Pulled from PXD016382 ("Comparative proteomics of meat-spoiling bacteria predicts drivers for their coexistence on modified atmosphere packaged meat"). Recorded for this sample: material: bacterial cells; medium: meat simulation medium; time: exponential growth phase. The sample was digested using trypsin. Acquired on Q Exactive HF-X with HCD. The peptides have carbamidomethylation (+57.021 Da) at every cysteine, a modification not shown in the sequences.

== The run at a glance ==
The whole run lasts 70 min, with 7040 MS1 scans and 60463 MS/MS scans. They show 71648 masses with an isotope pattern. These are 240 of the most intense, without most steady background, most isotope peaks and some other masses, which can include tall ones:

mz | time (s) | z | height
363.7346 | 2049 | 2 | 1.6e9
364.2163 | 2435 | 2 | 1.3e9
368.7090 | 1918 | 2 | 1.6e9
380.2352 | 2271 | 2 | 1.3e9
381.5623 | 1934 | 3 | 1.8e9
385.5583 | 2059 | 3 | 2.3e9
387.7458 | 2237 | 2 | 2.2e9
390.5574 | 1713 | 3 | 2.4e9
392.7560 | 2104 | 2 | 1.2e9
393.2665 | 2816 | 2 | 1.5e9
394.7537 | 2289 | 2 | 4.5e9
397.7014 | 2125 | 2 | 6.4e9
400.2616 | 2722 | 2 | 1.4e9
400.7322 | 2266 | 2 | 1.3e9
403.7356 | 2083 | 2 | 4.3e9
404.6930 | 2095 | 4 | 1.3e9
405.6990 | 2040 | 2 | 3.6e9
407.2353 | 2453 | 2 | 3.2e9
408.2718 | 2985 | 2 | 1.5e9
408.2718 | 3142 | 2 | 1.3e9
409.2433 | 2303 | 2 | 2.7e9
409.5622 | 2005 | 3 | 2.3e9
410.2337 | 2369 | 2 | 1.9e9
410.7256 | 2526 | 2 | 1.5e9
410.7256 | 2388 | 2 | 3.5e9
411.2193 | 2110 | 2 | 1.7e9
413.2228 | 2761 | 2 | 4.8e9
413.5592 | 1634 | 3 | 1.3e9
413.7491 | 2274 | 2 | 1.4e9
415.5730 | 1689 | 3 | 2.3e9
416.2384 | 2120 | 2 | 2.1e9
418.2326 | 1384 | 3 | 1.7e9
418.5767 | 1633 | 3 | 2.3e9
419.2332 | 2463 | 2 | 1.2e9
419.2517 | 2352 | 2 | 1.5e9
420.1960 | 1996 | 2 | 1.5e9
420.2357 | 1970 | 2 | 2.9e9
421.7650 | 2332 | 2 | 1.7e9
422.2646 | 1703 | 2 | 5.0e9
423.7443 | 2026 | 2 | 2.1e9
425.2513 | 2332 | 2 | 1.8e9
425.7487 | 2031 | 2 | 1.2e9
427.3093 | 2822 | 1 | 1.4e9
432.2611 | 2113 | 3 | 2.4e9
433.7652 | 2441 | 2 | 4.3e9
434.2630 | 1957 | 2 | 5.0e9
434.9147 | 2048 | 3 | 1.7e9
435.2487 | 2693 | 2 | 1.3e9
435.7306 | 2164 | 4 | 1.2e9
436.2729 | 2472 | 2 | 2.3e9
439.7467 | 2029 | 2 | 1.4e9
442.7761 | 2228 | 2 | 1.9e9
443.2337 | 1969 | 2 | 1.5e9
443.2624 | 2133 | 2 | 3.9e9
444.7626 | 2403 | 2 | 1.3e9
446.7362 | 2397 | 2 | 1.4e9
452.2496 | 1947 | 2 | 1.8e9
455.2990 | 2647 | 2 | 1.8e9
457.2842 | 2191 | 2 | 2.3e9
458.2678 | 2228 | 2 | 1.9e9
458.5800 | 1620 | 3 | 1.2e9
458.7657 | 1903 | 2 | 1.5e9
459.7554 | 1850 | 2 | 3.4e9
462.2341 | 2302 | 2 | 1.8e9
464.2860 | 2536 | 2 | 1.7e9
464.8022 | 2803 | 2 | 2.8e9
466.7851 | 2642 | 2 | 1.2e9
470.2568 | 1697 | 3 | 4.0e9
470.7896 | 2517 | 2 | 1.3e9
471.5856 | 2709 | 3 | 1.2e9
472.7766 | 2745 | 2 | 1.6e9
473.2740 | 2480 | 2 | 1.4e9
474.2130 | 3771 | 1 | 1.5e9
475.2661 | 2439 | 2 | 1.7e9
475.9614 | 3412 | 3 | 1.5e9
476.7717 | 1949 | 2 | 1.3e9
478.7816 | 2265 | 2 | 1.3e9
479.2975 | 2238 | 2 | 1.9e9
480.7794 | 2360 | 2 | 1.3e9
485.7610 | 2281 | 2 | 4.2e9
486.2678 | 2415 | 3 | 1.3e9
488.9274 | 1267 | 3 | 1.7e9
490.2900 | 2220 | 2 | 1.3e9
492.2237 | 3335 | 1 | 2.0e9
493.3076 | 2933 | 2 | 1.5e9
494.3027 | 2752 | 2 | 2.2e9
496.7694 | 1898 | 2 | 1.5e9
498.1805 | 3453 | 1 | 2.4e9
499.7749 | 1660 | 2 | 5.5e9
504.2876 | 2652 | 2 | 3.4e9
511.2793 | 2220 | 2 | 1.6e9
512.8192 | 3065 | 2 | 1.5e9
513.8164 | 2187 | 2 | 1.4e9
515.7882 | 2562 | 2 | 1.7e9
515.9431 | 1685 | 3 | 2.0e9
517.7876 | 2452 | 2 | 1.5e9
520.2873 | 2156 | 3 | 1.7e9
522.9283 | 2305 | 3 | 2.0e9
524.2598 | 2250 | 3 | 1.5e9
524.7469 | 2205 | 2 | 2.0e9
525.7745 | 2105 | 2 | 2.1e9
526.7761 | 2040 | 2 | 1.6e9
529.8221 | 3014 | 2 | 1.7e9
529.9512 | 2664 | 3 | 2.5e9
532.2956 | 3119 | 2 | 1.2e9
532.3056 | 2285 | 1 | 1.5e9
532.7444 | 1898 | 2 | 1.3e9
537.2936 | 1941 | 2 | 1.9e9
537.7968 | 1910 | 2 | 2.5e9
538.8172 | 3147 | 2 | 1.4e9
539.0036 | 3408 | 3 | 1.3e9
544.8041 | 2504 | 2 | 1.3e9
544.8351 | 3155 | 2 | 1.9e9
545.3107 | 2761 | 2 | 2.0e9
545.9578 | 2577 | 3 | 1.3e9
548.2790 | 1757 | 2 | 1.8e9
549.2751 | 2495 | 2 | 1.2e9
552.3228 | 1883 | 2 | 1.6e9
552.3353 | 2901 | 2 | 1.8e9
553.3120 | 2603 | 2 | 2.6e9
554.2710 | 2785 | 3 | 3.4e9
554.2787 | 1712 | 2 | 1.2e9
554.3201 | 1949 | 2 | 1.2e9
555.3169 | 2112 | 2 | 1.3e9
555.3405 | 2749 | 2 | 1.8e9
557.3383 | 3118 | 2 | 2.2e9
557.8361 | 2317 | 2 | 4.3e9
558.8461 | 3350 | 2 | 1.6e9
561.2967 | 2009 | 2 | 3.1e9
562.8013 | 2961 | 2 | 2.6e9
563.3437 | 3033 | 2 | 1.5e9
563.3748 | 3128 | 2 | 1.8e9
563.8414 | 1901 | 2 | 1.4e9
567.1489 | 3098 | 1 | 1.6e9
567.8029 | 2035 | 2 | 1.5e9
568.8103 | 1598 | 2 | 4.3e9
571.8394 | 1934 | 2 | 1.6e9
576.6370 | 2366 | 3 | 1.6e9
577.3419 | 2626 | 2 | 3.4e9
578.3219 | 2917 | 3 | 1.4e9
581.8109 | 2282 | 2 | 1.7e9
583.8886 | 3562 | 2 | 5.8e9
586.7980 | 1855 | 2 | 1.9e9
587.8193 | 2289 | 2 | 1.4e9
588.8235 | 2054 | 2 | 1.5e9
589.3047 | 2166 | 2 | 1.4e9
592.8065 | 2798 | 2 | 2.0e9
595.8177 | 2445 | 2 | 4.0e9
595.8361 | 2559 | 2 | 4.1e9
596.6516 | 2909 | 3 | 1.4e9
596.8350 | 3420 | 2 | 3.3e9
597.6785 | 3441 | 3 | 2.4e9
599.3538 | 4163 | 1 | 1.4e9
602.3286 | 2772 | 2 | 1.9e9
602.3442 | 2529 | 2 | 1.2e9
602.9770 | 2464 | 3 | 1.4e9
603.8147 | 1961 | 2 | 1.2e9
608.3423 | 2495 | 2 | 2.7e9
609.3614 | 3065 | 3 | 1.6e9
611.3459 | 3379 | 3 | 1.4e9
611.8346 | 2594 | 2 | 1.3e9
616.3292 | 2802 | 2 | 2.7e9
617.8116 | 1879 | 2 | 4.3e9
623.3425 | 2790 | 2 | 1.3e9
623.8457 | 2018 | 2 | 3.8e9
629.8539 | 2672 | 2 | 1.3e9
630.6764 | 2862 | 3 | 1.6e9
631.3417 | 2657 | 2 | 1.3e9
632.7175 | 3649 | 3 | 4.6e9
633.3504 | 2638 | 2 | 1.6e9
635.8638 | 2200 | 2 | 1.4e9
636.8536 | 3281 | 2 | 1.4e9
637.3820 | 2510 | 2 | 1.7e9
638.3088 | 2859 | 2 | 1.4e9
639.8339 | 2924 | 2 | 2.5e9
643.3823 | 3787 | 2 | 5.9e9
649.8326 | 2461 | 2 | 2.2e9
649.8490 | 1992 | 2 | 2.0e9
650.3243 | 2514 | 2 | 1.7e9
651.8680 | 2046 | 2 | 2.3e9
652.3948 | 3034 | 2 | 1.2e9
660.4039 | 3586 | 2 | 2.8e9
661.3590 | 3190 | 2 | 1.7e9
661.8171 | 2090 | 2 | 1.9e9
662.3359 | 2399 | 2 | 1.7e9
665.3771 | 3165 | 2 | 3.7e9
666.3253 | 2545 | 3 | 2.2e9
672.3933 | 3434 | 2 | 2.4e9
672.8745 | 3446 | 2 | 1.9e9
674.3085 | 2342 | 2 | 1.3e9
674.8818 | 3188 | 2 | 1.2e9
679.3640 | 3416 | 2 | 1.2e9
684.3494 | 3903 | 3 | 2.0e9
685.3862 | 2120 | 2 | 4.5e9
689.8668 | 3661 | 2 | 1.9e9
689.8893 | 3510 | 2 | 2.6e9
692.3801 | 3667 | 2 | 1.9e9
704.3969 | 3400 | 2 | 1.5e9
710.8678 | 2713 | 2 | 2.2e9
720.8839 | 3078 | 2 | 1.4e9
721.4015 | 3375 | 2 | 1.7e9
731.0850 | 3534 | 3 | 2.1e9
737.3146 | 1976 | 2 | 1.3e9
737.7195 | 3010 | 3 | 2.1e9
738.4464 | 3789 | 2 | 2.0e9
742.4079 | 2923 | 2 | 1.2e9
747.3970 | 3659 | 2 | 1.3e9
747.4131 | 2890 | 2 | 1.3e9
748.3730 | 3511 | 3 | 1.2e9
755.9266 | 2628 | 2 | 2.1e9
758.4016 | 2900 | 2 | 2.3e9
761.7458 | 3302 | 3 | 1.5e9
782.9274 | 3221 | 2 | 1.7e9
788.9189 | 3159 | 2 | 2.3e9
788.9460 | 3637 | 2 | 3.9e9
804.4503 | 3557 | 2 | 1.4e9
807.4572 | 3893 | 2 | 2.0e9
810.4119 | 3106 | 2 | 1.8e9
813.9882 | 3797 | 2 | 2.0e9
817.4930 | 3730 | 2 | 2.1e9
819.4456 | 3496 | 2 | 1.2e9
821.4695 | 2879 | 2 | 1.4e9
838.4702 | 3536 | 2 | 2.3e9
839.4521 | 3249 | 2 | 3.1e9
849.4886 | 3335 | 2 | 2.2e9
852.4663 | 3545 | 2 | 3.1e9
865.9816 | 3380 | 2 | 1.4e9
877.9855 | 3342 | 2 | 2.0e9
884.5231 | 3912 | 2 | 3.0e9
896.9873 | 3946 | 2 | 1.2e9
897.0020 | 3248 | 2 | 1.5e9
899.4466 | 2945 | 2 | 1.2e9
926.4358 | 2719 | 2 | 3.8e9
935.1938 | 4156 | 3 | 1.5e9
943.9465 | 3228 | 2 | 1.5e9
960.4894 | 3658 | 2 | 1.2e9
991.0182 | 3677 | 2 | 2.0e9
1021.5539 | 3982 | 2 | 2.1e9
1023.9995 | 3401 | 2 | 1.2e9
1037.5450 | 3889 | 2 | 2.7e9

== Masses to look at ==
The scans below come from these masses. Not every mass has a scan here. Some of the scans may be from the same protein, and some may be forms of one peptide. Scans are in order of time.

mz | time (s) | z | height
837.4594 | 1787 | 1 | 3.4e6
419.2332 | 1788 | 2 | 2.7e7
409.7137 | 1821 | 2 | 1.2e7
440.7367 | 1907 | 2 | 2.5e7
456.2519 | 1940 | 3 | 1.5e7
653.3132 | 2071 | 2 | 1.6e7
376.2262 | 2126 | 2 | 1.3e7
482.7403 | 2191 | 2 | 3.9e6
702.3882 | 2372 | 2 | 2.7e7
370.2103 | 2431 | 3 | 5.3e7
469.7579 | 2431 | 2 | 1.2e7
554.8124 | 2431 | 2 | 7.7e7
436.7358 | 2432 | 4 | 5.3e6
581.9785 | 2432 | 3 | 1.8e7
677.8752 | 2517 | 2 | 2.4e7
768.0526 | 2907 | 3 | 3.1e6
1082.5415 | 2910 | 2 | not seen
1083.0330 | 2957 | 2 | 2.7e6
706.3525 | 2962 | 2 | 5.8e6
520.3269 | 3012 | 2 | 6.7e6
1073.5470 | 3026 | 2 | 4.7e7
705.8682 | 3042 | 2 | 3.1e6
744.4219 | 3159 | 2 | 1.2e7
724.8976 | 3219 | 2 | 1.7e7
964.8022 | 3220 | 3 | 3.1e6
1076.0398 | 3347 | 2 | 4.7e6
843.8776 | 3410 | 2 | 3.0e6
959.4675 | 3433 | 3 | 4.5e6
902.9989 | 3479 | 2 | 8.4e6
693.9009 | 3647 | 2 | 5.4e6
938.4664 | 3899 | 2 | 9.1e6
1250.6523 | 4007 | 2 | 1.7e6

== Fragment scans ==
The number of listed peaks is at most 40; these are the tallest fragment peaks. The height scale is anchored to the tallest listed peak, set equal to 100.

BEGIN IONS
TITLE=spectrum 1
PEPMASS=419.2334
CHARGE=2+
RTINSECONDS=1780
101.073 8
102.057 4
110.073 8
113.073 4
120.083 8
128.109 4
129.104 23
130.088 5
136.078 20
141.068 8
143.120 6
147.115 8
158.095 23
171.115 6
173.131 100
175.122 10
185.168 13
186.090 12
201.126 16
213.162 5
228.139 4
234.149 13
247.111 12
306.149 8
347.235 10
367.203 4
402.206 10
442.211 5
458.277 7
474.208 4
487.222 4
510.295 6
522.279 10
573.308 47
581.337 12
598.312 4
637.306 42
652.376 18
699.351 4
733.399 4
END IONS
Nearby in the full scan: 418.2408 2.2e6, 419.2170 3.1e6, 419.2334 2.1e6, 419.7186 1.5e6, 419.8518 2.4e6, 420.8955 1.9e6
Peaks accounted for: 129.104 y1-H2O+, 130.088 y1-NH3+, 136.078 imm Y, 147.115 y1+, 158.095 a2+, 186.090 b2+, 234.149 y2+, 306.149 int. AAY, 347.235 y3+, 474.208 b5-NH3+, 510.295 y4+, 581.337 y5+, 652.376 y6+
Top candidate: NAAAYISK
Reliability: near certain
Alternative assignments: none in contention
From: Metal ABC transporter substrate-binding protein (BTBSAS_40079, A0A1D2LM45)

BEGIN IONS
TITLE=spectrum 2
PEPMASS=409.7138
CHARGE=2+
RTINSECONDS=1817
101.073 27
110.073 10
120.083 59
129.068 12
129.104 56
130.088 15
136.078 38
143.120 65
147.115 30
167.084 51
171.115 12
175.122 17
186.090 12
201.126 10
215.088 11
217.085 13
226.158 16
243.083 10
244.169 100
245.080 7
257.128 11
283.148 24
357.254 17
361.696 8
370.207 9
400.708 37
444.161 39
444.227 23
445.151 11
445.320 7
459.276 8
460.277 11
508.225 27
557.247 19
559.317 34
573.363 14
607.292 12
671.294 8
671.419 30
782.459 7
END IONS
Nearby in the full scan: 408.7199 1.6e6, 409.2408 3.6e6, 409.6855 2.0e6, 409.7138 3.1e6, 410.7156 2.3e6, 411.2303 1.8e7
Peaks accounted for: 101.073 a1+, 130.088 y1-NH3+, 147.115 y1+, 243.083 b2-NH3+, 244.169 y2+, 357.254 y3+, 400.708 precursor-H2O++, 444.161 b4-H2O+, 557.247 b5-H2O+, 559.317 y5+
Top candidate: QMSDIPK
Reliability: very likely
Alternative assignments: none in contention
From: Metal ABC transporter substrate-binding protein (BTBSAS_40079, A0A1D2LM45)

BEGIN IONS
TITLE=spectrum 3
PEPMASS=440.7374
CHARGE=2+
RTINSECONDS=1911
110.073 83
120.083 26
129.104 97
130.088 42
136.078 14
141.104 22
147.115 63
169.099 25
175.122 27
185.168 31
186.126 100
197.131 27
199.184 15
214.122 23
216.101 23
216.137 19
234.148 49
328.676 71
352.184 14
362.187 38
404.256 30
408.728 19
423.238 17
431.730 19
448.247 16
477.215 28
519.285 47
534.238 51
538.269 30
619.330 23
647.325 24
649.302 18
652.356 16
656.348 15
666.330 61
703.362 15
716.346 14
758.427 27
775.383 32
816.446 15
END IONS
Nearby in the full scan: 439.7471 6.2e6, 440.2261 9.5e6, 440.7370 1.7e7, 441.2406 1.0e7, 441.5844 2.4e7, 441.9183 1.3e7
Peaks accounted for: 110.073 imm H, 129.104 y1-H2O+, 130.088 y1-NH3+, 147.115 y1+, 197.131 a2+, 216.137 y2-H2O+, 234.148 y2+, 328.676 y6++, 362.187 b3+, 404.256 y4+, 431.730 precursor-H2O++, 477.215 b4+, 519.285 y5+, 534.238 b5+, 619.330 a6+, 647.325 b6+, 656.348 y6+, 716.346 b7-H2O+
Top candidate: [Gln->pyro-Glu]-QIHDGLSK
Reliability: near certain
Alternative assignments: none in contention
From: Metal ABC transporter substrate-binding protein (BTBSAS_40079, A0A1D2LM45)

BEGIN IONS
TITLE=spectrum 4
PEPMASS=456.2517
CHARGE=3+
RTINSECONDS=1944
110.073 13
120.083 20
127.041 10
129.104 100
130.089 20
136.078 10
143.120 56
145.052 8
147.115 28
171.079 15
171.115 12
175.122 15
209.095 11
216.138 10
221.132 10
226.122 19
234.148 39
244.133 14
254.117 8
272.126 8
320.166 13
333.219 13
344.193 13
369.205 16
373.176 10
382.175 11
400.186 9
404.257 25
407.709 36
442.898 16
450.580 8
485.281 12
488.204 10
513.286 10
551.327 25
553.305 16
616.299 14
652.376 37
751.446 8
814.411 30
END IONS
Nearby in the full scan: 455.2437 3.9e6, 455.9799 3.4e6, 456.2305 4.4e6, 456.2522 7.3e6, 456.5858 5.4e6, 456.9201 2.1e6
Peaks accounted for: 120.083 imm F, 129.104 y1-H2O+, 130.089 y1-NH3+, 143.120 int. AV-CO, 147.115 y1+, 171.115 int. AV, 216.138 a2+, 226.122 b2-H2O+, 234.148 y2+, 244.133 b2+, 320.166 int. TFA, 333.219 y3+, 373.176 b3+, 404.257 y4+, 450.580 precursor-NH3+++, 488.204 b4+, 551.327 y5+, 553.305 y10-H2O++, 616.299 b5+, 652.376 y6+, 751.446 y7+
Top candidate: DKEDKVTFAVSK
Reliability: near certain
Alternative assignments: none in contention
From: Metal ABC transporter substrate-binding protein (BTBSAS_40079, A0A1D2LM45)

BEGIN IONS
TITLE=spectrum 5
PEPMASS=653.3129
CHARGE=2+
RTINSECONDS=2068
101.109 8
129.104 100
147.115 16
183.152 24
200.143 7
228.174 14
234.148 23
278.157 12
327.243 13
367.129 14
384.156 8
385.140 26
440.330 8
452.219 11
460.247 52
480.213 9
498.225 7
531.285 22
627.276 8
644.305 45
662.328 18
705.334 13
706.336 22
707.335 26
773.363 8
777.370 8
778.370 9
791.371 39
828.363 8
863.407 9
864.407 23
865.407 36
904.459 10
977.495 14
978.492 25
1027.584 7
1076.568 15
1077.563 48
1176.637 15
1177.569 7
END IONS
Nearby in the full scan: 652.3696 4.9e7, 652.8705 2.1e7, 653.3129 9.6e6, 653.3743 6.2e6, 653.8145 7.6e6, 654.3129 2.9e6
Peaks accounted for: 101.109 imm K, 129.104 y1-H2O+, 147.115 y1+, 234.148 y2+, 384.156 b4-H2O+, 385.140 b4-NH3+, 460.247 y4+, 498.225 b5-NH3+, 531.285 y5+, 627.276 b6-NH3+, 644.305 precursor-H2O++, 662.328 y6+, 773.363 y7-H2O+, 791.371 y7+, 828.363 b8-H2O+, 904.459 y8+
Top candidate: QGDTIEMAPESK
Reliability: near certain
Alternative assignments: none in contention
From: Putative peptidoglycan glycosyltransferase (Penicillin-binding protein) (BTBSAS_210019, A0A2X0QIQ3)
Further peaks fit a co-eluting peptide: KVVISAPASGDMK/2 at m/z 651.87, with 228.174 b2+, 278.157 y2+, 327.243 b3+, 440.330 b4+, 705.334 y7+, 863.407 y9+

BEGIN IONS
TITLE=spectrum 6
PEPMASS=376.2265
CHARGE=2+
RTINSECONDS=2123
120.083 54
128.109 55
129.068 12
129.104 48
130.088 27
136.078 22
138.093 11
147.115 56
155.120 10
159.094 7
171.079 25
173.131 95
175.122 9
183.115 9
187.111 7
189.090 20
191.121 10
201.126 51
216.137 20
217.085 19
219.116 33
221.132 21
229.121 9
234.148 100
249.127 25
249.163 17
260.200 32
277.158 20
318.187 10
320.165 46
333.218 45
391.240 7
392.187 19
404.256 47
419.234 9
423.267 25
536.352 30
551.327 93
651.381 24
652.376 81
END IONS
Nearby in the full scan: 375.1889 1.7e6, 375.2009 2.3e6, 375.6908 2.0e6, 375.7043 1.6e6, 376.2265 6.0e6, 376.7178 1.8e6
Relative to scan 4, this peptide measures about 615.29 Da lighter. Recurring here: scan 4's y1+, y2+, y3+, y4+, y5+ and y6+.
Peaks accounted for: 120.083 imm F, 129.104 y1-H2O+, 130.088 y1-NH3+, 147.115 y1+, 173.131 a2+, 183.115 b2-H2O+, 187.111 int. VS, 191.121 int. FA-CO, 201.126 b2+, 216.137 y2-H2O+, 219.116 int. FA, 221.132 int. TF-CO, 234.148 y2+, 249.127 int. TF, 318.187 int. FAV, 320.165 int. TFA, 333.218 y3+, 391.240 a4+, 404.256 y4+, 419.234 b4+, 551.327 y5+, 652.376 y6+
Top candidate: VTFAVSK
Reliability: near certain
Alternative assignments: none in contention
From: Metal ABC transporter substrate-binding protein (BTBSAS_40079, A0A1D2LM45)

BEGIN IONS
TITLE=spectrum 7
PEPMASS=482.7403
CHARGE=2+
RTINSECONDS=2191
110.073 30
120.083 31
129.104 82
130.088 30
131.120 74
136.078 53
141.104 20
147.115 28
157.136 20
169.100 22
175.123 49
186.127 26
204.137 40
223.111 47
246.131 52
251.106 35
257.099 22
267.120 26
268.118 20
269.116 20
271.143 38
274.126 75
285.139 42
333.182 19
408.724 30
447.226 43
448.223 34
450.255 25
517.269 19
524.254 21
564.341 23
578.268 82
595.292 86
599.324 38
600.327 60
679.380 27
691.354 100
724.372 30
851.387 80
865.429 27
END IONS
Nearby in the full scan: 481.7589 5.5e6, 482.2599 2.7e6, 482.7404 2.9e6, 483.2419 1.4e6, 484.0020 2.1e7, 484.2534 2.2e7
Peaks accounted for: 129.104 y1-H2O+, 130.088 y1-NH3+, 147.115 y1+, 186.127 y2-H2O+, 204.137 y2+, 246.131 a2+, 274.126 b2+, 333.182 y3+, 447.226 y4+, 578.268 y5+, 691.354 y6+, 851.387 y7+
Top candidate: ICIMNEGK
Reliability: near certain
Alternative assignments: none in contention
From: Carnitine transport ATP-binding protein OpuCA (opuCA, A0A1D2LR35)
Further peaks fit a co-eluting peptide: VGNVFSADR/2 at m/z 482.75, with 175.123 y1+, 271.143 b3+, 448.223 y4+, 595.292 y5+, 865.429 y8+

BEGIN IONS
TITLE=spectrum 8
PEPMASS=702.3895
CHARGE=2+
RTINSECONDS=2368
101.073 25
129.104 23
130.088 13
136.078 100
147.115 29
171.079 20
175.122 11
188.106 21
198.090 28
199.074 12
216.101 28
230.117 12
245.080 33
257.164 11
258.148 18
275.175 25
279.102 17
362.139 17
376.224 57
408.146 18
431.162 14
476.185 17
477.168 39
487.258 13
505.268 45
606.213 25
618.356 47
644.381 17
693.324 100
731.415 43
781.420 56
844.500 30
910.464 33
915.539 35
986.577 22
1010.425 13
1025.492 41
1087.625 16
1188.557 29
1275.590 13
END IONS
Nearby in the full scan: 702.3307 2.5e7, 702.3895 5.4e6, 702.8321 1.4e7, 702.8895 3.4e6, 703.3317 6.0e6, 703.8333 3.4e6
Peaks accounted for: 101.073 imm Q, 129.104 y1-H2O+, 130.088 y1-NH3+, 147.115 y1+, 188.106 a3+, 198.090 b3-H2O+, 216.101 b3+, 257.164 y3-H2O+, 258.148 y3-NH3+, 275.175 y3+, 644.381 y7+, 731.415 y8+, 844.500 y9+, 915.539 y10+, 986.577 y11+, 1087.625 y12+
Top candidate: GTGTTAAISGLQAAGK
Reliability: near certain
Alternative assignments: none in contention
From: Putative peptidoglycan glycosyltransferase (Penicillin-binding protein) (BTBSAS_210019, A0A2X0QIQ3)
Further peaks fit a co-eluting peptide: QSYDEYLETQK/2 at m/z 702.33, with 376.224 y3+, 505.268 y4+, 618.356 y5+, 781.420 y6+, 910.464 y7+, 1025.492 y8+, 1188.557 y9+, 1275.590 y10+

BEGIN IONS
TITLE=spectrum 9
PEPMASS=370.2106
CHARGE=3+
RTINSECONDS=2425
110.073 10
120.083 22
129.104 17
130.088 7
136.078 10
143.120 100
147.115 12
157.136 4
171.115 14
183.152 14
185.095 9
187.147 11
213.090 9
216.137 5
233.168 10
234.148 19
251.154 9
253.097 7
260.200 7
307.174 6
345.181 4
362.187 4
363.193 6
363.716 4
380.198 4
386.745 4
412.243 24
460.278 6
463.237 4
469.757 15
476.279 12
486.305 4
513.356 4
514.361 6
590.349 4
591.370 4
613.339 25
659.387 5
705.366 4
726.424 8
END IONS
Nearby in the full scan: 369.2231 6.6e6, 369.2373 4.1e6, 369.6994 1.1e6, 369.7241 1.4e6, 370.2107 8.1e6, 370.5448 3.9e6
Peaks accounted for: 110.073 imm H, 129.104 y1-H2O+, 130.088 y1-NH3+, 143.120 a2+, 147.115 y1+, 171.115 b2+, 185.095 int. DP-CO, 213.090 int. DP, 216.137 y2-H2O+, 234.148 y2+, 251.154 int. IH, 307.174 y5++, 345.181 y3-H2O+, 362.187 int. HLE-H2O, 363.193 y3+, 363.716 y6++, 380.198 int. HLE, 412.243 y7++, 463.237 int. DPIH, 469.757 y8++, 476.279 y4+, 613.339 y5+, 726.424 y6+
Top candidate: GIDPIHLESK
Reliability: near certain
Alternative assignments: none in contention
From: Metal ABC transporter substrate-binding protein (BTBSAS_40079, A0A1D2LM45)

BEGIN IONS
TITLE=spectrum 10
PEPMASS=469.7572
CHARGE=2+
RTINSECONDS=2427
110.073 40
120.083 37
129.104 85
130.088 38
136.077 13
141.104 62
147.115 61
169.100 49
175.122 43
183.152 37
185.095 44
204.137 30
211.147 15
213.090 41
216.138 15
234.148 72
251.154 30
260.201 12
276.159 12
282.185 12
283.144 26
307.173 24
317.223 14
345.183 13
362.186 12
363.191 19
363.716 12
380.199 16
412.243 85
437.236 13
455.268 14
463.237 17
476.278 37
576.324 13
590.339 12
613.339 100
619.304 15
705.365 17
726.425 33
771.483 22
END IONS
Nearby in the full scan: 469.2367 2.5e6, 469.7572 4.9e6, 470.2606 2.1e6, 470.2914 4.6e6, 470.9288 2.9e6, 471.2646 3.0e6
Against scan 9, this peptide measures about 170.11 Da lighter. The two peak together, so the shorter may have broken off the longer in the ion source. The peaks in common include scan 9's y2+, y3+, y4+, y5+, y5++, y6+, y6++ and y7++.
Peaks accounted for: 110.073 imm H, 129.104 y1-H2O+, 130.088 y1-NH3+, 147.115 y1+, 183.152 int. PI-CO, 185.095 a2+, 211.147 int. PI, 213.090 b2+, 216.138 y2-H2O+, 234.148 y2+, 251.154 int. IH, 307.173 y5++, 345.183 y3-H2O+, 362.186 int. HLE-H2O, 363.191 y3+, 363.716 y6++, 380.199 int. HLE, 412.243 y7++, 463.237 b4+, 476.278 y4+, 576.324 b5+, 590.339 int. PIHLE, 613.339 y5+, 705.365 b6+, 726.425 y6+
Top candidate: DPIHLESK
Reliability: near certain
Alternative assignments: none in contention
From: Metal ABC transporter substrate-binding protein (BTBSAS_40079, A0A1D2LM45)

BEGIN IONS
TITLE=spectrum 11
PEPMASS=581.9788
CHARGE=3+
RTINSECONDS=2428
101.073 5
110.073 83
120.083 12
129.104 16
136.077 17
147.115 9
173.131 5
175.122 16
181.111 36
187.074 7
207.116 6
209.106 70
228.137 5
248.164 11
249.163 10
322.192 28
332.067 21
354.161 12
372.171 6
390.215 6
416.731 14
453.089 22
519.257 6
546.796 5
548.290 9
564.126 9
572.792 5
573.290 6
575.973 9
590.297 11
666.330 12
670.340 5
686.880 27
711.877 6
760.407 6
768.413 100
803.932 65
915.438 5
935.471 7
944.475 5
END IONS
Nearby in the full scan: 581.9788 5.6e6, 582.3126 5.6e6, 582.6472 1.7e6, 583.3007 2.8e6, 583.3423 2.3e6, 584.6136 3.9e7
Peaks accounted for: 101.073 imm Q, 110.073 imm H, 120.083 imm F, 136.077 imm Y, 175.122 y1+, 181.111 a2+, 209.106 b2+, 322.192 y2+, 354.161 b3-H2O+, 372.171 b3+, 416.731 y6++, 548.290 y4+, 575.973 precursor-H2O+++, 670.340 b6+, 686.880 y11++, 711.877 b12++, 768.413 y12++, 803.932 y13++, 944.475 y7-NH3+
Top candidate: HAYGLQLEQRPEFR
Reliability: near certain
Alternative assignments: none in contention
From: phosphoglycerate mutase (2,3-diphosphoglycerate-dependent) (CNY62_04110, A0A1D2LUP8)

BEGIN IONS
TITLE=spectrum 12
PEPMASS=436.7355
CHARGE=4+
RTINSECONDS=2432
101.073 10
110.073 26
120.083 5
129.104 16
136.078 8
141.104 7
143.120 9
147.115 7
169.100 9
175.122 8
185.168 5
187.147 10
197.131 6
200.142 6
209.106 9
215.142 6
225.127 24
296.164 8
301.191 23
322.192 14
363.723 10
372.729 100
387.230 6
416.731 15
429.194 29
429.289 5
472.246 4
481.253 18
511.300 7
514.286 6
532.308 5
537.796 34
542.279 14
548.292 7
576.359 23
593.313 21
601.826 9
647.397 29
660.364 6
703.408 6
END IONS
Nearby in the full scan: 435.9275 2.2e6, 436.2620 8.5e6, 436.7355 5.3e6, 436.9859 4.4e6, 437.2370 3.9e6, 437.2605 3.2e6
Same neutral mass as scan 11, in a different charge state and at about the same time. Recurring here: scan 11's b2+, y1+, y2+, y4+ and y6++.
Peaks accounted for: 101.073 imm Q, 110.073 imm H, 120.083 imm F, 136.078 imm Y, 175.122 y1+, 209.106 b2+, 322.192 y2+, 416.731 y6++, 429.194 b4+, 472.246 y7-H2O++, 481.253 y7++, 514.286 a5+, 537.796 y8++, 542.279 b5+, 548.292 y4+, 593.313 y9-NH3++, 601.826 y9++
Top candidate: HAYGLQLEQRPEFR
Reliability: near certain
Alternative assignments: none in contention
From: phosphoglycerate mutase (2,3-diphosphoglycerate-dependent) (CNY62_04110, A0A1D2LUP8)

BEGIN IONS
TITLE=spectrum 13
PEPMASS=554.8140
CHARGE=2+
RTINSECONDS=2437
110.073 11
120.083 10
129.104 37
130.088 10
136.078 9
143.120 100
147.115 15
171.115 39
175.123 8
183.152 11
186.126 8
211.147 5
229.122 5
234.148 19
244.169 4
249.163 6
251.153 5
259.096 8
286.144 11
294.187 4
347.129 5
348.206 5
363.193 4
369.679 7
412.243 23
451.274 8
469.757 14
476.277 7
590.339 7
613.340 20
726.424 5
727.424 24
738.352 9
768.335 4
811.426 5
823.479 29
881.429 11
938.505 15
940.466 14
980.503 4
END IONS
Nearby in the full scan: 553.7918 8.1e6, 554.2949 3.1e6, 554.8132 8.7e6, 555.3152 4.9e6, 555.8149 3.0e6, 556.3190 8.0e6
Same neutral mass as scan 9, in a different charge state and at about the same time. Recurring here: scan 9's y1+, y2+, y3+, y4+, y5+, y6+, y7++ and y8++.
Peaks accounted for: 110.073 imm H, 129.104 y1-H2O+, 130.088 y1-NH3+, 143.120 a2+, 147.115 y1+, 171.115 b2+, 183.152 int. PI-CO, 211.147 int. PI, 229.122 int. ID, 234.148 y2+, 251.153 int. IH, 286.144 b3+, 348.206 int. PIH, 363.193 y3+, 412.243 y7++, 469.757 y8++, 476.277 y4+, 590.339 int. PIHLE, 613.340 y5+, 726.424 y6+, 823.479 y7+, 938.505 y8+
Top candidate: GIDPIHLESK
Reliability: near certain
Alternative assignments: none in contention
From: Metal ABC transporter substrate-binding protein (BTBSAS_40079, A0A1D2LM45)

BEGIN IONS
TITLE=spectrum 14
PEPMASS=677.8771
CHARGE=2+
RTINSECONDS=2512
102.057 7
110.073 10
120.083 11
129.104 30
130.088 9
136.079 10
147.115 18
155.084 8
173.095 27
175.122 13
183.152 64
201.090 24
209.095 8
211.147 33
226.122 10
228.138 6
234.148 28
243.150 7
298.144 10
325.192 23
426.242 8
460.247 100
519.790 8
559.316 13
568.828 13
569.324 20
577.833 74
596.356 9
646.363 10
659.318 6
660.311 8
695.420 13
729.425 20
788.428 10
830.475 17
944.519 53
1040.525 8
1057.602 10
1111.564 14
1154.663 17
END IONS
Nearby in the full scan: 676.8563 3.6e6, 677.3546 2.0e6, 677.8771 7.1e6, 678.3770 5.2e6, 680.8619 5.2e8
Peaks accounted for: 102.057 imm E, 129.104 y1-H2O+, 130.088 y1-NH3+, 147.115 y1+, 173.095 a2+, 183.152 int. PI-CO, 201.090 b2+, 211.147 int. PI, 228.138 int. IN, 234.148 y2+, 298.144 b3+, 325.192 int. PIN, 426.242 int. PINT, 460.247 y4+, 559.316 y5+, 568.828 y11-H2O++, 569.324 y11-NH3++, 577.833 y11++, 729.425 y7+, 830.475 y8+, 944.519 y9+, 1057.602 y10+, 1154.663 y11+
Top candidate: AEPINTGLVPESK
Reliability: near certain
Alternative assignments: none in contention
From: Putative peptidoglycan glycosyltransferase (Penicillin-binding protein) (BTBSAS_210019, A0A2X0QIQ3)

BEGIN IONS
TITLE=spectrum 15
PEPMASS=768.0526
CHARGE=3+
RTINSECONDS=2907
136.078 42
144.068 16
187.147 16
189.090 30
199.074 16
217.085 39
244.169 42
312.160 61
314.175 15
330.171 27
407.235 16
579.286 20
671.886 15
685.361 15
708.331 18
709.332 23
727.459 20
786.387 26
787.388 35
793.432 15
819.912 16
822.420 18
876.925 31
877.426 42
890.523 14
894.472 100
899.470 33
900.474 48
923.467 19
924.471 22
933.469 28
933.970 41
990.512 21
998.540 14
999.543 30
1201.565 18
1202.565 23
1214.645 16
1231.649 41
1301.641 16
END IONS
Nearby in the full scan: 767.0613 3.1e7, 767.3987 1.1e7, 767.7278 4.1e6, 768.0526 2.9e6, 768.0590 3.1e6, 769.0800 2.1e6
Peaks accounted for: no assignments
Top candidate: no reliable match

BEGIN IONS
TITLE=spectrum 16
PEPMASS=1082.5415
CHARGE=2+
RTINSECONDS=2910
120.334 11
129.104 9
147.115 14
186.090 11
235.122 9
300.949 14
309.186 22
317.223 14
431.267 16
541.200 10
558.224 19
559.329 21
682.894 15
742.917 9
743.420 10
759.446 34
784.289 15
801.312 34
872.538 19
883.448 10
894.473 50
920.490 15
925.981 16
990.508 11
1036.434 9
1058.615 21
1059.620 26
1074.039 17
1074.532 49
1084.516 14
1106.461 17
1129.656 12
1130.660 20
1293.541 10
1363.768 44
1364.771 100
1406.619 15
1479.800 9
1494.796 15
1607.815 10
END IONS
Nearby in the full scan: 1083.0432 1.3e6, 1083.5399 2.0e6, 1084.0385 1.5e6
Peaks accounted for: 129.104 y1-H2O+, 147.115 y1+, 186.090 b2+, 317.223 y3+, 431.267 y4+, 541.200 b5-NH3+, 558.224 b5+, 559.329 y5+, 759.446 y7+, 784.289 b7-NH3+, 801.312 b7+, 872.538 y8+, 1058.615 y9+, 1059.620 y9+ M+1, 1106.461 b10+, 1129.656 y10+, 1363.768 y12+
Top candidate: GQENEQDPHAWLSIQNGIK
Reliability: near certain
Alternative assignments: none in contention
From: Metal ABC transporter substrate-binding protein (BTBSAS_40079, A0A1D2LM45)

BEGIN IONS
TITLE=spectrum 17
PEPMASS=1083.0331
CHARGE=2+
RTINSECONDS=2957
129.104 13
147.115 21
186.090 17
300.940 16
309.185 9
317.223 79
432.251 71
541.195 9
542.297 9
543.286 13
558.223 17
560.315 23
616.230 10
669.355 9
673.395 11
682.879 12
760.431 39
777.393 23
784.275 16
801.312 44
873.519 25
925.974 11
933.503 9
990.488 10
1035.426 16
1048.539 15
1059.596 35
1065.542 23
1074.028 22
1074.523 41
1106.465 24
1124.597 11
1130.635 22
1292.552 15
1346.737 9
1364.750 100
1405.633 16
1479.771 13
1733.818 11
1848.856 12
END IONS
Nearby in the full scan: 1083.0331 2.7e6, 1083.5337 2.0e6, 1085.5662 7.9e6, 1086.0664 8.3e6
Compared with scan 16, the neutral mass is about 0.98 Da heavier. The peaks in common include that scan's b2+, b5+, b7+, b10+, y1+ and y3+. Moved by the same mass: that scan's y4+ to 432.251, y5+ to 560.315, y7+ to 760.431, y8+ to 873.519, y9+ to 1059.596.
Peaks accounted for: 129.104 y1-H2O+, 147.115 y1+, 186.090 b2+, 317.223 y3+, 432.251 y4+, 541.195 b5-NH3+, 543.286 y5-NH3+, 558.223 b5+, 560.315 y5+, 673.395 y6+, 682.879 y12++, 760.431 y7+, 801.312 b7+, 873.519 y8+, 925.974 y16++, 990.488 y17++, 1035.426 b9+, 1059.596 y9+, 1074.028 precursor-H2O++, 1074.523 precursor-NH3++, 1106.465 b10+, 1130.635 y10+, 1292.552 b11+, 1346.737 y12-H2O+, 1364.750 y12+, 1405.633 b12+, 1479.771 y13+, 1733.818 b15+
Top candidate: GQENEQDPHAWLSIQN[Deamidated]GIK
Reliability: near certain
Alternative assignments: none in contention
From: Metal ABC transporter substrate-binding protein (BTBSAS_40079, A0A1D2LM45)

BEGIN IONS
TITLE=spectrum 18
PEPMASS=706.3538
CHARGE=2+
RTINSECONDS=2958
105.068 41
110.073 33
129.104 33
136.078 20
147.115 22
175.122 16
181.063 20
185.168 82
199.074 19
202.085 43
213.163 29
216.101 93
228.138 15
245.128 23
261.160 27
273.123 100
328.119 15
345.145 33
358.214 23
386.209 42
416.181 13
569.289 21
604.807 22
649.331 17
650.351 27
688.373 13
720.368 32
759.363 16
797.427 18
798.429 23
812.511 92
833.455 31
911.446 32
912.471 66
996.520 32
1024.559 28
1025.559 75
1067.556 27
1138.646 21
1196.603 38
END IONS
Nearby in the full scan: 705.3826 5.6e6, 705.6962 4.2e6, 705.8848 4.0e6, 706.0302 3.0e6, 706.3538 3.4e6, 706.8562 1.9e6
Peaks accounted for: 129.104 y1-H2O+, 136.078 imm Y, 147.115 y1+, 199.074 b2-NH3+, 216.101 b2+, 328.119 b3-NH3+, 345.145 b3+, 416.181 b4+, 649.331 y5+, 720.368 y6+, 833.455 y7+, 996.520 y8+, 1067.556 y9+, 1196.603 y10+
Top candidate: SQEAYLAMELEK
Reliability: near certain
Alternative assignments: none in contention
From: Putative peptidoglycan glycosyltransferase (Penicillin-binding protein) (BTBSAS_210019, A0A2X0QIQ3)

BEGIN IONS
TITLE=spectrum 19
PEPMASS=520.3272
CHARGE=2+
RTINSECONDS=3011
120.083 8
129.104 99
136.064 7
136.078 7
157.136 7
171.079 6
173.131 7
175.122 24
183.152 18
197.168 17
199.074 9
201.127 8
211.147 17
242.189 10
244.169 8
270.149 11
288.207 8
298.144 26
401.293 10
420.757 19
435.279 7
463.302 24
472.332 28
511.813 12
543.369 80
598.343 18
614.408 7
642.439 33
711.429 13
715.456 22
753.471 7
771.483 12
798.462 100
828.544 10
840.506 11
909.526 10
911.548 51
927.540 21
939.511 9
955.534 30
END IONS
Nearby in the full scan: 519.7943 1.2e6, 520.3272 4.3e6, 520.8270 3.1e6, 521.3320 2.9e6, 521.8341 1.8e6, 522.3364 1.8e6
Peaks accounted for: 120.083 imm F, 136.078 imm Y, 175.122 y1+, 242.189 b2+, 288.207 y2+, 435.279 y3+, 511.813 precursor-NH3++, 598.343 y4+, 711.429 y5+, 798.462 y6+, 911.548 y7+
Top candidate: KLSLYFIR
Reliability: near certain
Alternative assignments: none in contention
From: phosphoglycerate mutase (2,3-diphosphoglycerate-dependent) (CNY62_04110, A0A1D2LUP8)

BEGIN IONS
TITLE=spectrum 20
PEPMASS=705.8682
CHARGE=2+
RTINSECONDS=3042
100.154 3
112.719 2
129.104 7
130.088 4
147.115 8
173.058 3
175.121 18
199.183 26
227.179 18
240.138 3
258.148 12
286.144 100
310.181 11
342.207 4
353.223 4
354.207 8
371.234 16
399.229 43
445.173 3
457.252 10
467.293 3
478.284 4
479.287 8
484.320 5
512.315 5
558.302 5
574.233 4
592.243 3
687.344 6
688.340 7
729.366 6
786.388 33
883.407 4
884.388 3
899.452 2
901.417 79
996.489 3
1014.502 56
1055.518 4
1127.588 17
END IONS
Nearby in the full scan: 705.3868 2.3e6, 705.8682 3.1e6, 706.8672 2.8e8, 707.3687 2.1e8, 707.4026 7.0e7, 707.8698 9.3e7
Peaks accounted for: 130.088 y1-NH3+, 147.115 y1+, 199.183 a2+, 227.179 b2+, 457.252 y3+, 1055.518 y9+
Top candidate: LIEPTDGDIYFK
Reliability: very likely
Alternative assignments: none in contention
From: Carnitine transport ATP-binding protein OpuCA (opuCA, A0A1D2LR35)

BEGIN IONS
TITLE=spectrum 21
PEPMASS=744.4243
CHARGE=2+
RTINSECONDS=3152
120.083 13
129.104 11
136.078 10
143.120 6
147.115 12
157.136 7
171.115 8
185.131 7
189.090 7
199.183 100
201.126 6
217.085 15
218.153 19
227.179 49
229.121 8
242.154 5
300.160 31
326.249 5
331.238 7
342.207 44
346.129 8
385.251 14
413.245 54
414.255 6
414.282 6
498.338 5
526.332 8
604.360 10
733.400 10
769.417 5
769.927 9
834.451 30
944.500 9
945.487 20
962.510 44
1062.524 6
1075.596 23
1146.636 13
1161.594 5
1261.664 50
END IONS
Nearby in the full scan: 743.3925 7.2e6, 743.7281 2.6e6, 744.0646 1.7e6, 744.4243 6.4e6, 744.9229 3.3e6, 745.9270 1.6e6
Peaks accounted for: 129.104 y1-H2O+, 147.115 y1+, 157.136 int. AI-CO, 185.131 int. AI, 199.183 a2+, 201.126 y2-NH3+, 218.153 y2+, 227.179 b2+, 229.121 int. ID, 242.154 int. IQ, 300.160 int. IDA, 331.238 y3+, 342.207 b3+, 385.251 a4+, 413.245 b4+, 498.338 a5+, 526.332 b5+, 604.360 y5+, 733.400 y6+, 834.451 y7+, 944.500 y8-H2O+, 945.487 y8-NH3+, 962.510 y8+, 1075.596 y9+, 1146.636 y10+, 1261.664 y11+
Top candidate: IIDAIQTECLLAK
Reliability: near certain
Alternative assignments: none in contention
From: Uncharacterized protein (BTBSAS_280013, A0A1D2KA42)

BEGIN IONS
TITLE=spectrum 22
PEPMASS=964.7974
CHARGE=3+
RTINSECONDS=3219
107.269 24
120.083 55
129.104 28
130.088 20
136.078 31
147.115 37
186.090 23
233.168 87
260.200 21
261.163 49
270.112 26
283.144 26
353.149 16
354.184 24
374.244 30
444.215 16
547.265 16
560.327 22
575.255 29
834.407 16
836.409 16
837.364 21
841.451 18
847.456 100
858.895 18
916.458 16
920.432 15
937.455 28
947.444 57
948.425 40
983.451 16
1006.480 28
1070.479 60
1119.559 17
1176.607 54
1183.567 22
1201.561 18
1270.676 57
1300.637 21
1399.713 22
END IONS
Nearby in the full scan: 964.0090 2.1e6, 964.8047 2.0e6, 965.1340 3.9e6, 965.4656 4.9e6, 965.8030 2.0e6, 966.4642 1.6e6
Peaks accounted for: 120.083 imm F, 129.104 y1-H2O+, 130.088 y1-NH3+, 136.078 imm Y, 147.115 y1+, 186.090 int. AN, 233.168 a2+, 260.200 y2+, 261.163 b2+, 270.112 int. PGD, 374.244 y3+, 560.327 y4+, 836.409 y6+, 858.895 y14++, 983.451 y7+, 1006.480 y8-CH4SO+, 1070.479 y8+, 1119.559 y9-CH4SO+, 1176.607 b11+, 1183.567 y9+
Top candidate: LFTDSLANKGEPGDTYLSM[Oxidation]M[Oxidation]EWNIK
Reliability: very likely
Alternative assignments: none in contention
From: Metal ABC transporter substrate-binding protein (BTBSAS_40079, A0A1D2LM45)

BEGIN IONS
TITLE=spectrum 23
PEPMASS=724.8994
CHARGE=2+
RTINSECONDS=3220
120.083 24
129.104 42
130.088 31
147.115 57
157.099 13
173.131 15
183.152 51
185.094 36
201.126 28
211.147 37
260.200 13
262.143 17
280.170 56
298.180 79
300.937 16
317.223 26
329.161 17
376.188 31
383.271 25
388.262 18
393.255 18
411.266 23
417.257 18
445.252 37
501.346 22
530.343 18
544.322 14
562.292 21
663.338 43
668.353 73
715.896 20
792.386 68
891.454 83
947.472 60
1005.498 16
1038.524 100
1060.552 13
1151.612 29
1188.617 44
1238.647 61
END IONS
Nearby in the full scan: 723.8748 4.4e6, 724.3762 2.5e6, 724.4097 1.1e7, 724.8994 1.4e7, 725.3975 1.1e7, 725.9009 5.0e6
Peaks accounted for: 120.083 imm F, 129.104 y1-H2O+, 130.088 y1-NH3+, 147.115 y1+, 157.099 int. PS-CO, 173.131 int. SL-CO, 183.152 a2+, 185.094 int. PS, 201.126 int. SL, 211.147 b2+, 262.143 y2+, 280.170 b3-H2O+, 298.180 b3+, 376.188 y3+, 383.271 a4+, 393.255 b4-H2O+, 411.266 b4+, 445.252 int. PSLF, 544.322 int. PSLFV, 562.292 y5+, 663.338 y6+, 668.353 y12++, 715.896 precursor-H2O++, 792.386 y7+, 891.454 y8+, 1038.524 y9+, 1151.612 y10+, 1238.647 y11+
Top candidate: LPSLFVETSVNDK
Reliability: near certain
Alternative assignments: none in contention
From: Metal ABC transporter substrate-binding protein (BTBSAS_40079, A0A1D2LM45)
Further peaks fit a co-eluting peptide: RGDVLGSFDIAGIK/2 at m/z 724.41, with 260.200 y2+, 317.223 y3+, 329.161 b3+, 388.262 y4+, 501.346 y5+, 947.472 b9+, 1060.552 b10+, 1188.617 b12+

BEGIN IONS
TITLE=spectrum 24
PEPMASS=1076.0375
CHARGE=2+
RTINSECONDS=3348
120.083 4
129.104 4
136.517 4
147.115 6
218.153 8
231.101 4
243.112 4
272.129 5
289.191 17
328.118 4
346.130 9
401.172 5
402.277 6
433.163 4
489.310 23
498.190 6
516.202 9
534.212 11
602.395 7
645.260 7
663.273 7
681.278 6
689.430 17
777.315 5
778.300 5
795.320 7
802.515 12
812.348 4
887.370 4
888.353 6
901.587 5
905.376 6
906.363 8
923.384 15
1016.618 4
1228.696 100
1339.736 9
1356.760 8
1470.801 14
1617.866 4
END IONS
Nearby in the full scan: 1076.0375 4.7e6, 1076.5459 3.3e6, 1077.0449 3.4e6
Peaks accounted for: 120.083 imm F, 129.104 y1-H2O+, 147.115 y1+, 218.153 y2+, 231.101 int. TE, 243.112 int. NQ, 272.129 b3-H2O+, 289.191 y3+, 328.118 int. PDD, 346.130 int. TED, 401.172 b4-H2O+, 402.277 y4+, 433.163 int. STED, 489.310 y5+, 516.202 b5-H2O+, 534.212 b5+, 602.395 y6+, 663.273 b6-H2O+, 681.278 b6+, 689.430 y7+, 777.315 b7-H2O+, 778.300 b7-NH3+, 795.320 b7+, 802.515 y8+, 901.587 y9+, 905.376 b8-H2O+, 906.363 b8-NH3+, 923.384 b8+, 1016.618 y10+, 1228.696 y12+, 1339.736 y13-NH3+, 1356.760 y13+, 1470.801 y14+, 1617.866 y15+
Top candidate: TSTEDFNQPDDVLSLSIAAK
Reliability: near certain
Alternative assignments: none in contention
From: Putative peptidoglycan glycosyltransferase (Penicillin-binding protein) (BTBSAS_210019, A0A2X0QIQ3)

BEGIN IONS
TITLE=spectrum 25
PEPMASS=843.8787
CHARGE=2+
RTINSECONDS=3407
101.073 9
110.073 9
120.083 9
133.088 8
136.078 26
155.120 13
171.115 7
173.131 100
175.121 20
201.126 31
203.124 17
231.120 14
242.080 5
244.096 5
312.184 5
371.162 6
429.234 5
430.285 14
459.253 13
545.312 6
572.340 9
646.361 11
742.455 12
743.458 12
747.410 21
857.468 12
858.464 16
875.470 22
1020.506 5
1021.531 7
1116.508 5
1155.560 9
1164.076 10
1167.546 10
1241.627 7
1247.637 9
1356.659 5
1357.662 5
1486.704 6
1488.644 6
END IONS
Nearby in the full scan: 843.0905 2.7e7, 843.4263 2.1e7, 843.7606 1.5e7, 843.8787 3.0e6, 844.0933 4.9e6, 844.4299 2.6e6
Peaks accounted for: 120.083 imm F, 171.115 a2+, 175.121 y1+, 371.162 b4+, 1116.508 y8+, 1488.644 y12+
Top candidate: PTGDAEDFQMFWSR
Reliability: likely
Alternative assignments: none in contention
From: phosphoglycerate mutase (2,3-diphosphoglycerate-dependent) (CNY62_04110, A0A1D2LUP8), if the peptide is right

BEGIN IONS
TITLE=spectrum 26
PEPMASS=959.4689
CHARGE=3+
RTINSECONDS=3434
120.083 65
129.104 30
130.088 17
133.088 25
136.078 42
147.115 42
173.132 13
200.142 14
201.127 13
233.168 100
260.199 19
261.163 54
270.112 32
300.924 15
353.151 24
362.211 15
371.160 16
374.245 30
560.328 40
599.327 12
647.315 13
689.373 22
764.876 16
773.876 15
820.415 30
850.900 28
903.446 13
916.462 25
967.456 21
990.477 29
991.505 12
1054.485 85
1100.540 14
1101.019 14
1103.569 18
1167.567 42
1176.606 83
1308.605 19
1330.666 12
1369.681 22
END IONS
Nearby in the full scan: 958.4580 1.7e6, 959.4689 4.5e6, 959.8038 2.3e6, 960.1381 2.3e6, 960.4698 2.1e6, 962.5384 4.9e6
Against scan 22, this peptide measures about 15.99 Da lighter. Shared peaks include that scan's b2+, b11+, y1+, y2+, y3+ and y4+. Shifted by that mass, divided by the ion's charge: scan 22's y6+ to 820.415, y7+ to 967.456, y8+ to 1054.485, y9+ to 1167.567, y14++ to 850.900.
Peaks accounted for: 120.083 imm F, 129.104 y1-H2O+, 130.088 y1-NH3+, 136.078 imm Y, 147.115 y1+, 173.132 int. SL-CO, 201.127 int. SL, 233.168 a2+, 260.199 y2+, 261.163 b2+, 270.112 int. PGD, 362.211 b3+, 371.160 int. PGDT, 374.245 y3+, 560.328 y4+, 647.315 int. PGDTYL, 689.373 y5+, 764.876 b15-H2O++, 773.876 b15++, 820.415 y6+, 850.900 y14++, 903.446 b17-NH3++, 967.456 y7+, 1054.485 y8+, 1103.569 y9-CH4SO+, 1167.567 y9+, 1176.606 b11+, 1308.605 y23++, 1330.666 b13+
Top candidate: LFTDSLANKGEPGDTYLSM[Oxidation]MEWNIK
Reliability: very likely
Alternative assignments: LFTDSLANKGEPGDTYLSMM[Oxidation]EWNIK (long shot)
The site of the modification is ambiguous.
From: Metal ABC transporter substrate-binding protein (BTBSAS_40079, A0A1D2LM45)

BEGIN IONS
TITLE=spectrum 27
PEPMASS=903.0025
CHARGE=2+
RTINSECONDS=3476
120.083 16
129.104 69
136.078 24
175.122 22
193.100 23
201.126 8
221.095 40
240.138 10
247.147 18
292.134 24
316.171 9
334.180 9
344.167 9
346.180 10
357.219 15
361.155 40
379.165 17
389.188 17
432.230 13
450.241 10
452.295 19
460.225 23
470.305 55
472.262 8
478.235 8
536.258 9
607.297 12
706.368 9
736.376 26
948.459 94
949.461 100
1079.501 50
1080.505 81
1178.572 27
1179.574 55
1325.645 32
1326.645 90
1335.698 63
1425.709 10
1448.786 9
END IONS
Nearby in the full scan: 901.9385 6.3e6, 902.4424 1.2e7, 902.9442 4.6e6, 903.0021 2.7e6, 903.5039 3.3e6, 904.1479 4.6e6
Peaks accounted for: 120.083 imm F, 201.126 a2+, 357.219 b3+, 452.295 b4-H2O+, 470.305 b4+, 1335.698 y12+, 1448.786 y13+
Top candidate: DLKLPSLFVETSVNDK
Reliability: toss-up
Alternative assignments: none in contention
From: Metal ABC transporter substrate-binding protein (BTBSAS_40079, A0A1D2LM45), if the peptide is right

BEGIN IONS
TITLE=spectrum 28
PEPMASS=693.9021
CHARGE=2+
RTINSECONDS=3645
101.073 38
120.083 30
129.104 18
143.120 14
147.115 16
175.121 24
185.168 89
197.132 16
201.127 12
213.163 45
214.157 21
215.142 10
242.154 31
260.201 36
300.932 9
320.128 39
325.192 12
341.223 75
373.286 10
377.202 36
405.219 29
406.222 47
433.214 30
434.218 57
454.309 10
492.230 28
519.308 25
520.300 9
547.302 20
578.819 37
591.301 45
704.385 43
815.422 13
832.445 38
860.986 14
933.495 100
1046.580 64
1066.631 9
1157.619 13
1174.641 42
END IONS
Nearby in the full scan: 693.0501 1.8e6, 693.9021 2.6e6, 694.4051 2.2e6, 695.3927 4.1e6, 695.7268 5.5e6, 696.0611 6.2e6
Peaks accounted for: 101.073 imm Q, 175.121 y1+, 185.168 a2+, 197.132 int. LT-H2O, 213.163 b2+, 214.157 int. IQ-CO, 215.142 int. LT, 242.154 int. IQ, 341.223 b3+, 377.202 y3+, 454.309 b4+, 492.230 y4+, 578.819 y10-H2O++, 591.301 y5+, 704.385 y6+, 815.422 y7-NH3+, 832.445 y7+, 933.495 y8+, 1046.580 y9+, 1157.619 y10-NH3+, 1174.641 y10+
Top candidate: VIQLTQLVDAMR
Reliability: near certain
Alternative assignments: none in contention
From: Cation:proton antiporter (CNY62_07475, A0A291KGP4)

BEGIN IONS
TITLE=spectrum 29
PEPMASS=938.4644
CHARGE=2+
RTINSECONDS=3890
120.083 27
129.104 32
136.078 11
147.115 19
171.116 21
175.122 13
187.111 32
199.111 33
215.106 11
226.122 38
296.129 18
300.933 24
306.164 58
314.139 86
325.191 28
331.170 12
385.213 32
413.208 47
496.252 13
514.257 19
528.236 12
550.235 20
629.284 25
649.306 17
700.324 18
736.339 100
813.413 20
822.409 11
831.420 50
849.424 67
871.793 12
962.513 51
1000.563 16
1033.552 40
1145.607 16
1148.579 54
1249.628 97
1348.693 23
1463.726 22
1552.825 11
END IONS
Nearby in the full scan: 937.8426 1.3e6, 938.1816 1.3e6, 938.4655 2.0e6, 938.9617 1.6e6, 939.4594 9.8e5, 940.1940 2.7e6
Peaks accounted for: 171.116 int. PT-CO, 175.122 y1+, 187.111 a2+, 199.111 int. PT, 215.106 b2+, 296.129 int. PTD-H2O, 306.164 y2+, 314.139 int. PTD, 385.213 a4+, 413.208 b4+, 514.257 int. PTDVT, 528.236 b5+, 550.235 y4+, 629.284 int. PTDVTD, 649.306 y5+, 736.339 y6+, 822.409 y15-H2O++, 831.420 y15++, 849.424 y7+, 962.513 y8+, 1033.552 y9+, 1148.579 y10+, 1249.628 y11+, 1348.693 y12+, 1463.726 y13+
Top candidate: DVPTDVTDALISVEDMR
Reliability: near certain
Alternative assignments: none in contention
From: Putative peptidoglycan glycosyltransferase (Penicillin-binding protein) (BTBSAS_210019, A0A2X0QIQ3)

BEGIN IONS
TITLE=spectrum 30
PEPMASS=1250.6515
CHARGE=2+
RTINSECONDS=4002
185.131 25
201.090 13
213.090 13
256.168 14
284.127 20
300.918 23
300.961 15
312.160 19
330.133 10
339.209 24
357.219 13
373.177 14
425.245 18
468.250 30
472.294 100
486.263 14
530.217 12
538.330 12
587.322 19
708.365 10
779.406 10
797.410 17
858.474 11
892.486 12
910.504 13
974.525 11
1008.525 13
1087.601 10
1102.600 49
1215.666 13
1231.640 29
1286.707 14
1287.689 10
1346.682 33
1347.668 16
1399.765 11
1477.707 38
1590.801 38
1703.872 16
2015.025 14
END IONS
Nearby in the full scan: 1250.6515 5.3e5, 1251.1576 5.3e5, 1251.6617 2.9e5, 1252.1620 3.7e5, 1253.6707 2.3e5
Peaks accounted for: 185.131 b2+, 213.090 int. PD, 256.168 b3+, 312.160 int. PDV, 339.209 b4-H2O+, 357.219 b4+, 425.245 int. PDVI, 468.250 b5-H2O+, 472.294 y4+, 486.263 b5+, 538.330 int. PDVIL, 587.322 y5+, 779.406 b8-H2O+, 797.410 b8+, 858.474 y8+, 892.486 b9-H2O+, 910.504 b9+, 1102.600 y10+, 1231.640 y11+, 1346.682 y12+, 1477.707 y13+, 1590.801 y14+, 1703.872 y15+, 2015.025 y18+
Top candidate: AIATEPDVILMDEPFSALDPISR
Reliability: near certain
Alternative assignments: none in contention
From: Carnitine transport ATP-binding protein OpuCA (opuCA, A0A1D2LR35)

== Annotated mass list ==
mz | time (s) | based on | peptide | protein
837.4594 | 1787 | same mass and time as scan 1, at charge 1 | NAAAYISK | Metal ABC transporter substrate-binding protein (A0A1D2LM45)
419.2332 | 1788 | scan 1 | NAAAYISK | Metal ABC transporter substrate-binding protein (A0A1D2LM45)
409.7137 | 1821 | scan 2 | QMSDIPK | Metal ABC transporter substrate-binding protein (A0A1D2LM45)
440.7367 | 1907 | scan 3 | [Gln->pyro-Glu]-QIHDGLSK | Metal ABC transporter substrate-binding protein (A0A1D2LM45)
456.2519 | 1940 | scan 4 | DKEDKVTFAVSK | Metal ABC transporter substrate-binding protein (A0A1D2LM45)
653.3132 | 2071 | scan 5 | QGDTIEMAPESK | Putative peptidoglycan glycosyltransferase (Penicillin-binding protein) (A0A2X0QIQ3)
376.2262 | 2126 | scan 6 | VTFAVSK | Metal ABC transporter substrate-binding protein (A0A1D2LM45)
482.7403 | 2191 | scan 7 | ICIMNEGK | opuCA
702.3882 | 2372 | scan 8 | GTGTTAAISGLQAAGK | Putative peptidoglycan glycosyltransferase (Penicillin-binding protein) (A0A2X0QIQ3)
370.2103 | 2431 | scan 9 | GIDPIHLESK | Metal ABC transporter substrate-binding protein (A0A1D2LM45)
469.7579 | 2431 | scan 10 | DPIHLESK | Metal ABC transporter substrate-binding protein (A0A1D2LM45)
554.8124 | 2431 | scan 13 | GIDPIHLESK | Metal ABC transporter substrate-binding protein (A0A1D2LM45)
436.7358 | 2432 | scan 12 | HAYGLQLEQRPEFR | phosphoglycerate mutase (2,3-diphosphoglycerate-dependent) (A0A1D2LUP8)
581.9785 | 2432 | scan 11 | HAYGLQLEQRPEFR | phosphoglycerate mutase (2,3-diphosphoglycerate-dependent) (A0A1D2LUP8)
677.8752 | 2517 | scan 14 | AEPINTGLVPESK | Putative peptidoglycan glycosyltransferase (Penicillin-binding protein) (A0A2X0QIQ3)
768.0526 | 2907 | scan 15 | unknown | -
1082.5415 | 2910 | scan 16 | GQENEQDPHAWLSIQNGIK | Metal ABC transporter substrate-binding protein (A0A1D2LM45)
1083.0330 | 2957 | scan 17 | GQENEQDPHAWLSIQN[Deamidated]GIK | Metal ABC transporter substrate-binding protein (A0A1D2LM45)
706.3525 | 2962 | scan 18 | SQEAYLAMELEK | Putative peptidoglycan glycosyltransferase (Penicillin-binding protein) (A0A2X0QIQ3)
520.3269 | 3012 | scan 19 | KLSLYFIR | phosphoglycerate mutase (2,3-diphosphoglycerate-dependent) (A0A1D2LUP8)
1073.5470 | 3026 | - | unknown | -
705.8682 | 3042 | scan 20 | LIEPTDGDIYFK | opuCA
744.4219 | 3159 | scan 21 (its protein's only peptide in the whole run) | IIDAIQTECLLAK | Uncharacterized protein (A0A1D2KA42) (rests on one peptide)
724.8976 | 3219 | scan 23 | LPSLFVETSVNDK | Metal ABC transporter substrate-binding protein (A0A1D2LM45)
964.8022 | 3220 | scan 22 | LFTDSLANKGEPGDTYLSM[Oxidation]M[Oxidation]EWNIK | Metal ABC transporter substrate-binding protein (A0A1D2LM45)
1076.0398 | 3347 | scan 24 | TSTEDFNQPDDVLSLSIAAK | Putative peptidoglycan glycosyltransferase (Penicillin-binding protein) (A0A2X0QIQ3)
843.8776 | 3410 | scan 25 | PTGDAEDFQMFWSR (uncertain) | phosphoglycerate mutase (2,3-diphosphoglycerate-dependent) (A0A1D2LUP8), if the peptide is right
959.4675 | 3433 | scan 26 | LFTDSLANKGEPGDTYLSM[Oxidation]MEWNIK (site uncertain) | Metal ABC transporter substrate-binding protein (A0A1D2LM45)
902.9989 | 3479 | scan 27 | DLKLPSLFVETSVNDK (uncertain) | Metal ABC transporter substrate-binding protein (A0A1D2LM45), if the peptide is right
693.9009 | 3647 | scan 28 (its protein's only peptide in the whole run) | VIQLTQLVDAMR | Cation:proton antiporter (A0A291KGP4) (rests on one peptide)
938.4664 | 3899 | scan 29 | DVPTDVTDALISVEDMR | Putative peptidoglycan glycosyltransferase (Penicillin-binding protein) (A0A2X0QIQ3)
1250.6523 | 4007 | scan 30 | AIATEPDVILMDEPFSALDPISR | opuCA

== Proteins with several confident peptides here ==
- Scans 1, 2, 3, 4, 6, 9, 10, 13, 16, 17, 22, 23 and 26: 10 peptides of Metal ABC transporter substrate-binding protein (BTBSAS_40079, A0A1D2LM45). These scans cover residues 117-157, 180-187, 198-204, 256-268 and 286-318 of its 318 residues. Scan 27 may belong here too.
- Scans 5, 8, 14, 18, 24 and 29: 6 peptides of Putative peptidoglycan glycosyltransferase (Penicillin-binding protein) (BTBSAS_210019, A0A2X0QIQ3). These scans cover residues 106-122, 175-186, 279-291, 535-546, 568-583 and 655-674 of its 797 residues.
- Scans 7, 20 and 30: 3 peptides of Carnitine transport ATP-binding protein OpuCA (opuCA, A0A1D2LR35). These scans cover residues 50-61, 149-171 and 206-213 of its 317 residues.
- Scans 11, 12 and 19: 2 peptides of phosphoglycerate mutase (2,3-diphosphoglycerate-dependent) (CNY62_04110, A0A1D2LUP8). These scans cover residues 4-11 and 75-88 of its 223 residues. Scan 25 may belong here too.